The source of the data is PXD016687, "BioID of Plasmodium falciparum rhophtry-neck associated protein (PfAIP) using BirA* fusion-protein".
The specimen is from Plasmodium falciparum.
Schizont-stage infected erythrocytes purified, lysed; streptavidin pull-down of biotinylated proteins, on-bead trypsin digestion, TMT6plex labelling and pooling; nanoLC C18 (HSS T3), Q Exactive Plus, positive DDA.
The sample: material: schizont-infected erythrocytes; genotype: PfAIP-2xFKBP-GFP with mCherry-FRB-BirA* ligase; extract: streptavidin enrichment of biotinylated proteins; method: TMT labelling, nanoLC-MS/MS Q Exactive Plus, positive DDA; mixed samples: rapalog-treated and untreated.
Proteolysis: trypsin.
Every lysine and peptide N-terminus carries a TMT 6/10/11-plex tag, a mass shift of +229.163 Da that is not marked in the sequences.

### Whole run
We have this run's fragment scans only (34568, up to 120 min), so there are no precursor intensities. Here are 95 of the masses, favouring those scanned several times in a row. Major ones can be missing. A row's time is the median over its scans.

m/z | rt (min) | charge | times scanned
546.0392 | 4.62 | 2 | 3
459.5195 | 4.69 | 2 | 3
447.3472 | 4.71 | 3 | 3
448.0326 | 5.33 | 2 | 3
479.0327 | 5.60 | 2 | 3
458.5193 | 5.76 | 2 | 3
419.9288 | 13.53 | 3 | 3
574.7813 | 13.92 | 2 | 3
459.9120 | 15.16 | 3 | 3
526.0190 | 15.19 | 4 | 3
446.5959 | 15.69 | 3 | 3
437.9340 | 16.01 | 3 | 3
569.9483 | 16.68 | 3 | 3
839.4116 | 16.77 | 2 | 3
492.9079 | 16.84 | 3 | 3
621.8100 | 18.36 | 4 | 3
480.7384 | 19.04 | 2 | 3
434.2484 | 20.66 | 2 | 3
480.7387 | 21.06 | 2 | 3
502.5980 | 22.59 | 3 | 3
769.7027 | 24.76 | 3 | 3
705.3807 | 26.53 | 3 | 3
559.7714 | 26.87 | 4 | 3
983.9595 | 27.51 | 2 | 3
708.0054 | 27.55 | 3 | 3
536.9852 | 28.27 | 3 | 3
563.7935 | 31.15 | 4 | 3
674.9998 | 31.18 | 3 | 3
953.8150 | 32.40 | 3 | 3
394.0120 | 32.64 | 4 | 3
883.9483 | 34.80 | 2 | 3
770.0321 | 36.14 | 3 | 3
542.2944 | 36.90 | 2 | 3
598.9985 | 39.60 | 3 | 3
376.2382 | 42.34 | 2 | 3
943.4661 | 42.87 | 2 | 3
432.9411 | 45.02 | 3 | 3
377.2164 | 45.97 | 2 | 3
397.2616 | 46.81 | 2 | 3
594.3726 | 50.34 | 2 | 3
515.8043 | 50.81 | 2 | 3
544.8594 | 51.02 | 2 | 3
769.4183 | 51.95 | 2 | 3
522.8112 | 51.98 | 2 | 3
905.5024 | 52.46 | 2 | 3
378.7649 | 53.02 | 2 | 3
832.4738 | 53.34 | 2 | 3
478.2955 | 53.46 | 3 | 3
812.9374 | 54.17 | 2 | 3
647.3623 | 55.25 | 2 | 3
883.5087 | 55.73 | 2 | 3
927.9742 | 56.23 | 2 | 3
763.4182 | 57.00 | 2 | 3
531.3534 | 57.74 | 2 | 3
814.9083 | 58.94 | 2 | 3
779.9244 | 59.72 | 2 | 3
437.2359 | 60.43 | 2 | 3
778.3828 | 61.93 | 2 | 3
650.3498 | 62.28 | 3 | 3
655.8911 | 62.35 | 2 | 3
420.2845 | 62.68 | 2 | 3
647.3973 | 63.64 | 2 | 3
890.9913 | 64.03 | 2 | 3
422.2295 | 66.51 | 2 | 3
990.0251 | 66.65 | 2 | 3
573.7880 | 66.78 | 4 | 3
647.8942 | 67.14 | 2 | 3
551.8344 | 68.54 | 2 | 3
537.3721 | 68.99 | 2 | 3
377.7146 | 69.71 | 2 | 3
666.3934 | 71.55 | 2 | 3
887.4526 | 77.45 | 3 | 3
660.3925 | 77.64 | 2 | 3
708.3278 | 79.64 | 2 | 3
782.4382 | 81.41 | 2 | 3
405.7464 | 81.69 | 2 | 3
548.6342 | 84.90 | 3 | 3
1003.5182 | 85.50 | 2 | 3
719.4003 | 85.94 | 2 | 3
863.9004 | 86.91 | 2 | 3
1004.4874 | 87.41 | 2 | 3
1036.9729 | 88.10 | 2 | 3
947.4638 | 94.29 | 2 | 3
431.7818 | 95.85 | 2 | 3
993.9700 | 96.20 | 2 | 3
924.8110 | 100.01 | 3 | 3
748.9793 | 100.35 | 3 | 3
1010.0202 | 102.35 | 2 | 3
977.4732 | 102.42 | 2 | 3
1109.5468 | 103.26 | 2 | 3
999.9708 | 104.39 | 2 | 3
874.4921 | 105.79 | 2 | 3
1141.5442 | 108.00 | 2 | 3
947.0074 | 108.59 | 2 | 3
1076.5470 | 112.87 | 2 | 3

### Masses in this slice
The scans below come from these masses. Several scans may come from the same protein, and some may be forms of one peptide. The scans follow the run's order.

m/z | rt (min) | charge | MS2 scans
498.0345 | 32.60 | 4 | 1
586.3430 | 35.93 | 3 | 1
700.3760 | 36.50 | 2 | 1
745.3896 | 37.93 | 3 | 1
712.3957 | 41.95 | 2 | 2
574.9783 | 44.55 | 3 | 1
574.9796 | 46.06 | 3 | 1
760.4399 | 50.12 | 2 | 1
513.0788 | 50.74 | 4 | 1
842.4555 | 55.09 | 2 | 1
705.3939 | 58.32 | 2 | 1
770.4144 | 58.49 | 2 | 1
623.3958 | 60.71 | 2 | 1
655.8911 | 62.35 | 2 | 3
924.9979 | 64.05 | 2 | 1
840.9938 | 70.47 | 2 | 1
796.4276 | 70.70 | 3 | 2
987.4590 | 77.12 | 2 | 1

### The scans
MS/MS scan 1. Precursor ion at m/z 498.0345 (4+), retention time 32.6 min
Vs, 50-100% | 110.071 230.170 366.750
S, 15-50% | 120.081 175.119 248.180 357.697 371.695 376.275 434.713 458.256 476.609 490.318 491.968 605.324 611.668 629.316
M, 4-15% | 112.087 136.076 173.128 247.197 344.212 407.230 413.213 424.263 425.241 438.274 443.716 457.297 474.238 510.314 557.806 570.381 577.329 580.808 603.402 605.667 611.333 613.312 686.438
Possible identities:
1) EDRPNTSLN[+0.9840]SLKR [possible]
Source protein: Protein YOP1, putative (PF3D7_0316700, O77388), if the peptide is right
Ions assigned: y4++ 366.75, whole tag 230.17, b9++ 629.32, y1 175.12, y5++ 424.26, b3-NH3 613.31, immonium R-NH3 112.09, b12+++ 605.67, b2 474.24

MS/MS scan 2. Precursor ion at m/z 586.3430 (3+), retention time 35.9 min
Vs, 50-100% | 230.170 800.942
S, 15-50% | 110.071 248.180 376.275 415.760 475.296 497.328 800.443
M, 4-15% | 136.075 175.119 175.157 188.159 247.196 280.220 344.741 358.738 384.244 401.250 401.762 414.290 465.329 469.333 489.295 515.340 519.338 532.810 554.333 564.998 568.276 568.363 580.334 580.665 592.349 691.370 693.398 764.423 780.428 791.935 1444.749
Possible identities:
1) KENFSTSEK [confident]
Source protein: Rab3 GTPase-activating protein non-catalytic subunit, putative (PF3D7_1016200, Q8IJN4)
Ions assigned: whole tag 230.17, b3++ 415.76, y1 376.28, y5 780.43, prec-NH3+++ 580.67, y3 592.35, y4 693.40, b2++ 358.74, b4++ 489.30, prec-H2O+++ 580.33, b5++ 532.81, b8++ 691.37

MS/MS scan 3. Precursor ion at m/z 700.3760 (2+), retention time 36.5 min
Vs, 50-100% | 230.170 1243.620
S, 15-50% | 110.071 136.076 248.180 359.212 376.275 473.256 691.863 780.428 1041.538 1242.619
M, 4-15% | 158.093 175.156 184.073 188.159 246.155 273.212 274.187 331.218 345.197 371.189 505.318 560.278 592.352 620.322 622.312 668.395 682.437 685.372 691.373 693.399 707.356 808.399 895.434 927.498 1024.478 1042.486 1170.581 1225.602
Relative to scan 2, the neutral mass is about 357.27 Da lighter. Recurring here: that scan's y1, y3, y4 and y5.
Possible identities:
1) ENFSTSEK [confident]
Source protein: Rab3 GTPase-activating protein non-catalytic subunit, putative (PF3D7_1016200, Q8IJN4)
Ions assigned: whole tag 230.17, y1 376.28, b1 359.21, y7 1041.54, prec-NH3++ 691.86, b2 473.26, y5 780.43, prec-H2O++ 691.37, b7 1024.48, a1 331.22, y3 592.35, y6 927.50, b3 620.32, b4 707.36, b5 808.40, y2 505.32, y4 693.40, b6 895.43

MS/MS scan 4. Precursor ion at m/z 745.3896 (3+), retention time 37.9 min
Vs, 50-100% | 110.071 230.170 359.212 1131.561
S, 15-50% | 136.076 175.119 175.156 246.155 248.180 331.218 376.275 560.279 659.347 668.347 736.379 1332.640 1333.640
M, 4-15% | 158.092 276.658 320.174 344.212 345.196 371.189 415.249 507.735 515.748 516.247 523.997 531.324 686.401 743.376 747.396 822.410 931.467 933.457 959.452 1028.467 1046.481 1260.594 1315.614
Possible identities:
1) THGYNNNVEQNLNEK isolated at M+2 [possible]
Source protein: Uncharacterized protein (PF3D7_0730500, Q8IBF4), if the peptide is right
Ions assigned: whole tag 230.17, immonium H 110.07, b1 331.22, y1 376.28, immonium Y 136.08, b7++ M+1 516.25, b7++ 515.75

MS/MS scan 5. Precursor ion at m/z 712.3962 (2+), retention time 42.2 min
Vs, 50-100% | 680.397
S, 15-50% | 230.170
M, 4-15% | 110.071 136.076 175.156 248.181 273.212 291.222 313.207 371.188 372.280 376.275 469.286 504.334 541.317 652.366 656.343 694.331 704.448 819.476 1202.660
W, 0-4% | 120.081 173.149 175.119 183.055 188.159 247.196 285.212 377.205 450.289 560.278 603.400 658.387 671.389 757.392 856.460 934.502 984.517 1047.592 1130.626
Possible identities:
1) M[+15.9949]IDDTVQK [probable]
Source protein: Protein YOP1, putative (PF3D7_0316700, O77388)
Ions assigned: prec-CH4SO++ 680.40, whole tag 230.17, b4-CH4SO 656.34, b3-CH4SO 541.32, y1 376.28, y4 704.45, y5 819.48, y2 504.33, y7 1047.59, y6 934.50, y3 603.40, b6-CH4SO 856.46, b5-CH4SO 757.39, b7-CH4SO 984.52, b1 377.21

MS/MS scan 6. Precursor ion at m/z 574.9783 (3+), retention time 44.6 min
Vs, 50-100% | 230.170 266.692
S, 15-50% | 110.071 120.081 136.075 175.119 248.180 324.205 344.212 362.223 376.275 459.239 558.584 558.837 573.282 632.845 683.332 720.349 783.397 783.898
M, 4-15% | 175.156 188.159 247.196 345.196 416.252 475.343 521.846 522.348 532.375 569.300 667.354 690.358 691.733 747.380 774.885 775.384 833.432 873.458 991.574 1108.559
Possible identities:
1) NN[+0.9840]NFLNEDRK [probable]
Source protein: Tubulin gamma chain (PF3D7_0803700, Q8IAN7)
Ions assigned: whole tag 230.17, y2++ 266.69, y8++ 632.85, b2 459.24, y1 376.28, immonium F 120.08, b3 573.28, y3++ 324.21, b4 720.35, b1 344.21, y9++ 690.36, prec-NH3+++ 569.30, y5-NH3 873.46, y2 532.38, b5 833.43

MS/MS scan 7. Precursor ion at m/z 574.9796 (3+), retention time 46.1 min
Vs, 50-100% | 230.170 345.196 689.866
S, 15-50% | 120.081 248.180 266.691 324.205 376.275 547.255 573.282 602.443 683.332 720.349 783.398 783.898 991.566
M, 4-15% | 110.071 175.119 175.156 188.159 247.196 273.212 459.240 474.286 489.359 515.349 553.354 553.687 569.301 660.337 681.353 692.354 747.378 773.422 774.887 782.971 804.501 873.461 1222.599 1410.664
The same precursor as scan 6, but 2 min later. A modification may sit on another residue here, which would move the fragments between the two sites. Recurring here: that scan's b2, b3, b4, y1, y2++ and y3++.
Possible identities:
1) N[+0.9840]NNFLNEDRK [confident]
Source protein: Tubulin gamma chain (PF3D7_0803700, Q8IAN7)
Ions assigned: whole tag 230.17, b1 345.20, y9++ 689.87, y1 376.28, immonium F 120.08, b3 573.28, y2++ 266.69, y3++ 324.21, b4 720.35, y5-NH3 873.46, prec-NH3+++ 569.30, y9-NH3++ 681.35, a4 692.35, b2 459.24, y2-NH3 515.35

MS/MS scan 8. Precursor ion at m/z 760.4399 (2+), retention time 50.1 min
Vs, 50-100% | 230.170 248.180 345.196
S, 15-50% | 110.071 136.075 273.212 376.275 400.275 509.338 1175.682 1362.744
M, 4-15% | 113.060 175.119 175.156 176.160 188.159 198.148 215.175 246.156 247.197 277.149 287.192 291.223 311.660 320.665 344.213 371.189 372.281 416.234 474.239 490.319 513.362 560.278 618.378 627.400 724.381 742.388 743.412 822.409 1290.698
Possible identities:
1) N[+0.9840]EITTIQNK [confident]
Source protein: Uncharacterized protein (PF3D7_0719400, Q8IBQ8)
Ions assigned: whole tag 230.17, b1 345.20, y1 376.28, y8 1175.68, y2 490.32, b2 474.24, y3 618.38

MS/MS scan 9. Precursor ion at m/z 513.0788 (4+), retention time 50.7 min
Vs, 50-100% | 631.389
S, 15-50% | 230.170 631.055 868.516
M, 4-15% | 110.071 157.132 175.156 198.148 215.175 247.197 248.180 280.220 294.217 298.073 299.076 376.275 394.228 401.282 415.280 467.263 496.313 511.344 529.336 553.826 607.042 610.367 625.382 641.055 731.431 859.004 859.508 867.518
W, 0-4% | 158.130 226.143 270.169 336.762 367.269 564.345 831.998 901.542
Possible identities:
1) KEIIDEEKK isolated at M+1 [possible]
2) KELLDEEKK isolated at M+1 [possible]
Mass alone cannot separate the I and L versions.
Source protein: Formin 2 (PF3D7_1219000, Q8I5L7)
Ions assigned (best match): whole tag 230.17, b3++ 415.28, b5++ 529.34, y4++ 496.31, y1 376.28, b1++ 294.22, y6++ 610.37, y8++ 731.43, y5++ 553.83, y2++ 367.27

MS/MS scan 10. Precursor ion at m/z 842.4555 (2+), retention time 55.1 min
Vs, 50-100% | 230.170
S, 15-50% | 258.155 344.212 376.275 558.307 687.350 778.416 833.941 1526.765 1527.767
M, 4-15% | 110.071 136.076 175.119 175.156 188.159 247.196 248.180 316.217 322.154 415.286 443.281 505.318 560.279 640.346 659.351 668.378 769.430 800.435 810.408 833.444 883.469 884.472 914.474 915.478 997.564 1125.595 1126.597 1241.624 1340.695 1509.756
Possible identities:
1) NVDEINTYEK isolated at M+1 [confident]
Source protein: Uncharacterized protein (PF3D7_0730500, Q8IBF4)
Ions assigned: whole tag 230.17, b3 558.31, y1 376.28, b1 344.21, b4 687.35, prec-NH3++ M+1 833.94, y2 505.32, y5 M+1 884.47, b2 443.28, y7 M+1 1126.60, b5 800.44, y5 883.47, prec-NH3++ 833.44, a1 316.22, a2 415.29, y3 668.38, a4 659.35, b6 M+1 915.48, y4 769.43, immonium Y 136.08, b6 914.47, y7 1125.60

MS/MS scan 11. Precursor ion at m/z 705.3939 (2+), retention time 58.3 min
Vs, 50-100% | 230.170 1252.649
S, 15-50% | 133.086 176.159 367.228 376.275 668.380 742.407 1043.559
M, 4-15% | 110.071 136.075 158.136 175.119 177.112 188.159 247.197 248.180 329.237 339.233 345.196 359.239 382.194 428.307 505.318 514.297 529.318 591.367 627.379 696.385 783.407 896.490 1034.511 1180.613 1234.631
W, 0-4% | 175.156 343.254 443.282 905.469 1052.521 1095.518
Possible identities:
1) HFLDYEK [probable]
Source protein: Uncharacterized protein (PF3D7_0719400, Q8IBQ8)
Ions assigned: whole tag 230.17, y3 668.38, b1 367.23, y1 376.28, b4 742.41, y6 1043.56, b2 514.30, y5 896.49, a1 339.23, immonium H 110.07, y4 783.41, y2 505.32, b6 1034.51, b3 627.38, immonium Y 136.08, prec-H2O++ 696.39, b5 905.47

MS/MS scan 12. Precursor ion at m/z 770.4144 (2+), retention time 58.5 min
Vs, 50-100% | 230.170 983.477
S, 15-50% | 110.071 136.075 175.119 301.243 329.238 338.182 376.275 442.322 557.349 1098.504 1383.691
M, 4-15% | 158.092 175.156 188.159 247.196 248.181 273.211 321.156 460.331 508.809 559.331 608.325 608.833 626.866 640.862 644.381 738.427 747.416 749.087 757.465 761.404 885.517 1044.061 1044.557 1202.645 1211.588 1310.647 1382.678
Possible identities:
1) VIN[+0.9840]SIQTSEYR [confident]
Source protein: Tubulin gamma chain (PF3D7_0803700, Q8IAN7)
Ions assigned: whole tag 230.17, y8 983.48, b3 557.35, b1 329.24, y2 338.18, y1 175.12, a1 301.24, y9 1098.50, b2 442.32, immonium Y 136.08, y10 1211.59, prec-H2O++ 761.40, b4 644.38, b5 757.47, y2-NH3 321.16, b9 1202.65, b6 885.52, y1-NH3 158.09

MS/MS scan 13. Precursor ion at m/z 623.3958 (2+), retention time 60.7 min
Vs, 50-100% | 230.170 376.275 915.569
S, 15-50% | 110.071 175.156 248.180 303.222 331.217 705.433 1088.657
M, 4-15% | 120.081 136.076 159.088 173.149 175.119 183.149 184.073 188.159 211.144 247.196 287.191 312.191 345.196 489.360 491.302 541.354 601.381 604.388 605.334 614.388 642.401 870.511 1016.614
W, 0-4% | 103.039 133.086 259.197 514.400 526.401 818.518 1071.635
Possible identities:
1) TPITIDK [confident]
Source protein: Tubulin gamma chain (PF3D7_0803700, Q8IAN7)
Ions assigned: whole tag 230.17, y1 376.28, y6 915.57, b1 331.22, a1 303.22, y4 705.43, y2 491.30, prec-H2O++ 614.39, y3 604.39, int. PI-CO 183.15, b6 870.51, b4 642.40, b3 541.35, int. PI 211.14, int. PIT 312.19, y5 818.52

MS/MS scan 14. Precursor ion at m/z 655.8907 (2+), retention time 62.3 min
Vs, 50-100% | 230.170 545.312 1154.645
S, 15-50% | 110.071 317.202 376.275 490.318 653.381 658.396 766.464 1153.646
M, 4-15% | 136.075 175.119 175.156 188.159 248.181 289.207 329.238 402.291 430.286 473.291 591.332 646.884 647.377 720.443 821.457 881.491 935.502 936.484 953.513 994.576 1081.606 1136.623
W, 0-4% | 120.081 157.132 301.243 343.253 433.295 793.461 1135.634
Possible identities:
1) SIDIYNK [likely]
2) SLDIYNK [unlikely]
Mass alone cannot separate the I and L versions.
Source protein: Formin 2 (PF3D7_1219000, Q8I5L7)
Ions assigned (best match): whole tag 230.17, b3 545.31, y4 766.46, y1 376.28, b1 317.20, y3 653.38, y2 490.32, b4 658.40, y5 881.49, b5 821.46, a1 289.21, b2 430.29, b6 935.50, prec-H2O++ 646.88, y6 994.58, a2 402.29, immonium Y 136.08, prec-NH3++ 647.38, y2-NH3 473.29, a5 793.46

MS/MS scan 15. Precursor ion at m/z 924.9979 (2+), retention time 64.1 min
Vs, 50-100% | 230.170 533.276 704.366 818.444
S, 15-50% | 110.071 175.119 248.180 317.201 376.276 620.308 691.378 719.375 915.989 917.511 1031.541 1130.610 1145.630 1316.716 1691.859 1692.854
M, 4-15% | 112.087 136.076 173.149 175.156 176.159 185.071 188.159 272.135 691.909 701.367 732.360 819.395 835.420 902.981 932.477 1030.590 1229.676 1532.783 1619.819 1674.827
Possible identities:
1) STDSVVVIDNTSLNR [confident]
Source protein: Tubulin gamma chain (PF3D7_0803700, Q8IAN7)
Ions assigned: whole tag 230.17, b3 533.28, y6 704.37, b6 818.44, y12 1316.72, y1 175.12, b5 719.38, b7 917.51, b4 620.31, prec-H2O++ 915.99, y9 1031.54, b9 1145.63, b1 317.20, y10 1130.61, a5 691.38, b8 1030.59, y14 1532.78, y7 819.40, y11 1229.68, y8 932.48, immonium R-NH3 112.09, y2-NH3 272.14, b5-H2O 701.37

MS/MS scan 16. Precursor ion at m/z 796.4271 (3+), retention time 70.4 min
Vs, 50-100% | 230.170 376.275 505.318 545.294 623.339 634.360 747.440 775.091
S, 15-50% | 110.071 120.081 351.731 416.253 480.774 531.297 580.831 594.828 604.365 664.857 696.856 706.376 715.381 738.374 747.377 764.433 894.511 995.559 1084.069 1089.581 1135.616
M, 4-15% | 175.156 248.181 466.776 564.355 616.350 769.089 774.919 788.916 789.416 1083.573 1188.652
Possible identities:
1) KDEEEVGM[+15.9949]TFIEEK [confident]
Source protein: Rab3 GTPase-activating protein non-catalytic subunit, putative (PF3D7_1016200, Q8IJN4)
Ions assigned: b5++ 545.29, whole tag 230.17, y3 634.36, b7++ 623.34, y1 376.28, y4 747.44, prec-CH4SO+++ 775.09, y2 505.32, b2++ 351.73, b6++ 594.83, y5 894.51, b4++ 480.77, immonium F 120.08, b5 1089.58, b8++ 696.86, b9++ 747.38, y6 995.56, y8-CH4SO 1135.62, b3++ 416.25, b9-H2O++ 738.37, y3-H2O 616.35, b6 1188.65

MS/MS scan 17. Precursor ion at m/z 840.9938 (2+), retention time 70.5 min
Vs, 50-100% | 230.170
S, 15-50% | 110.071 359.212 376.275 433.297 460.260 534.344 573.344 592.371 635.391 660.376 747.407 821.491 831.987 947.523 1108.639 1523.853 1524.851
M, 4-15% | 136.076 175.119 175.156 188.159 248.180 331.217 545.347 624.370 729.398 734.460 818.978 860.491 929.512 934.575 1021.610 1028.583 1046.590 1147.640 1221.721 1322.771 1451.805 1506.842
Possible identities:
1) ETLSSLSVTTGK [confident]
Source protein: histidinol-phosphate transaminase (PF3D7_0405700, Q8I1X1)
Ions assigned: whole tag 230.17, y1 376.28, y4 635.39, b1 359.21, b2 460.26, y2 433.30, y6 821.49, b3 573.34, y9 1108.64, prec-H2O++ 831.99, b5 747.41, b7 947.52, y3 534.34, b4 660.38, a1 331.22, b8-H2O 1028.58, y5 734.46, b6 860.49, y11 1322.77, y8 1021.61, y7 934.58, b7-H2O 929.51, b9 1147.64, b5-H2O 729.40, b8 1046.59, a3 545.35, y10 1221.72

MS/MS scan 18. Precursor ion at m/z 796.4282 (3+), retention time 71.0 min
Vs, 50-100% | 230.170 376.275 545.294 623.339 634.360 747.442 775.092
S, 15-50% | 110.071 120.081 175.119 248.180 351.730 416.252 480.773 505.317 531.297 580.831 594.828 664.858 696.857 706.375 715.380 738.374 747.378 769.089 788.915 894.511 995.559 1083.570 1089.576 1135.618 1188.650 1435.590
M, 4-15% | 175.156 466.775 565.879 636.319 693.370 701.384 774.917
The same precursor as scan 16. Shared peaks include scan 16's b8++, b9++, y1, y2, y3, y4, y5 and y6.
Possible identities:
1) KDEEEVGM[+15.9949]TFIEEK [confident]
Source protein: Rab3 GTPase-activating protein non-catalytic subunit, putative (PF3D7_1016200, Q8IJN4)
Ions assigned: whole tag 230.17, b5++ 545.29, y3 634.36, prec-CH4SO+++ 775.09, b7++ 623.34, y1 376.28, y4 747.44, b2++ 351.73, y2 505.32, b6++ 594.83, y5 894.51, b8++ 696.86, b4++ 480.77, immonium F 120.08, y6 995.56, y8-CH4SO 1135.62, b5 1089.58, b9-H2O++ 738.37, b3++ 416.25, b9++ 747.38, b6 1188.65

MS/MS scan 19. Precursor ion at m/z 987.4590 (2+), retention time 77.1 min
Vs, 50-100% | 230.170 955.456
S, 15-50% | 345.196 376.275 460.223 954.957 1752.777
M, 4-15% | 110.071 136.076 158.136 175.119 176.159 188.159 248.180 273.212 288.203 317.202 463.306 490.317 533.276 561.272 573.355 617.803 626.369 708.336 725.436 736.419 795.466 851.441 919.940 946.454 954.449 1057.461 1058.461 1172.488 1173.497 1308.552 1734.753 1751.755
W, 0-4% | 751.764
Possible identities:
1) DDTFSFDDYM[+15.9949]NK isolated at M+2 [confident]
Source protein: Uncharacterized protein (PF3D7_0719400, Q8IBQ8)
Ions assigned: whole tag 230.17, prec-CH4SO++ M+2 955.46, y1 376.28, b2 460.22, prec-CH4SO++ M+1 954.96, b1 345.20, b8 M+1 1173.50, y2 490.32, y4-CH4SO 736.42, b7 M+1 1058.46, immonium Y 136.08, prec-CH4SO++ 954.45, y3-CH4SO 573.36, b3 561.27, b4 708.34, y5-CH4SO 851.44, b8 1172.49, b7 1057.46, a1 317.20, a3 533.28

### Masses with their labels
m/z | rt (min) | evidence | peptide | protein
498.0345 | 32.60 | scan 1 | EDRPNTSLN[+0.9840]SLKR (only a guess) | Protein YOP1, putative (O77388), if the peptide is right
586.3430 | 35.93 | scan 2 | KENFSTSEK | Rab3 GTPase-activating protein non-catalytic subunit, putative (Q8IJN4)
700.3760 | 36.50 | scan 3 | ENFSTSEK | Rab3 GTPase-activating protein non-catalytic subunit, putative (Q8IJN4)
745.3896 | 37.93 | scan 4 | THGYNNNVEQNLNEK isolated at M+2 (only a guess) | Uncharacterized protein (Q8IBF4), if the peptide is right
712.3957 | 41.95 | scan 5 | M[+15.9949]IDDTVQK | Protein YOP1, putative (O77388)
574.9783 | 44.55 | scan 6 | NN[+0.9840]NFLNEDRK | Tubulin gamma chain (Q8IAN7)
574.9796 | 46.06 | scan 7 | N[+0.9840]NNFLNEDRK | Tubulin gamma chain (Q8IAN7)
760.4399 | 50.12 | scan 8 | N[+0.9840]EITTIQNK | Uncharacterized protein (Q8IBQ8)
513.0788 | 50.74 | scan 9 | KEIIDEEKK isolated at M+1 (I or L uncertain) | Formin 2 (Q8I5L7)
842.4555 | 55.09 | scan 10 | NVDEINTYEK isolated at M+1 | Uncharacterized protein (Q8IBF4)
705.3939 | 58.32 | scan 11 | HFLDYEK | Uncharacterized protein (Q8IBQ8)
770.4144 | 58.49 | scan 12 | VIN[+0.9840]SIQTSEYR | Tubulin gamma chain (Q8IAN7)
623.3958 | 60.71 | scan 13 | TPITIDK | Tubulin gamma chain (Q8IAN7)
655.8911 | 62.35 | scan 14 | SIDIYNK (I or L uncertain) | Formin 2 (Q8I5L7)
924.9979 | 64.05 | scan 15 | STDSVVVIDNTSLNR | Tubulin gamma chain (Q8IAN7)
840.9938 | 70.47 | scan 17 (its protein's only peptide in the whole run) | ETLSSLSVTTGK | histidinol-phosphate transaminase (Q8I1X1) (rests on one peptide)
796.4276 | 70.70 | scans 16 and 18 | KDEEEVGM[+15.9949]TFIEEK | Rab3 GTPase-activating protein non-catalytic subunit, putative (Q8IJN4)
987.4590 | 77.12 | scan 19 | DDTFSFDDYM[+15.9949]NK isolated at M+2 | Uncharacterized protein (Q8IBQ8)

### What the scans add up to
- Scans 2, 3, 16 and 18: 3 peptides of Rab3 GTPase-activating protein non-catalytic subunit, putative (PF3D7_1016200, Q8IJN4). These scans cover residues 48-61 and 339-347 of its 560 residues.
- Scans 6, 7, 12, 13 and 15: 4 peptides of Tubulin gamma chain (PF3D7_0803700, Q8IAN7). These scans cover residues 39-48, 73-83, 199-213 and 275-281 of its 452 residues.
- Scans 8, 11 and 19: 3 peptides of Uncharacterized protein (PF3D7_0719400, Q8IBQ8). These scans cover residues 211-219, 434-440 and 1103-1114 of its 1731 residues.
- Scans 9 and 14: 2 peptides of Formin 2 (PF3D7_1219000, Q8I5L7). These scans cover residues 1662-1668 and 2259-2267 of its 2974 residues.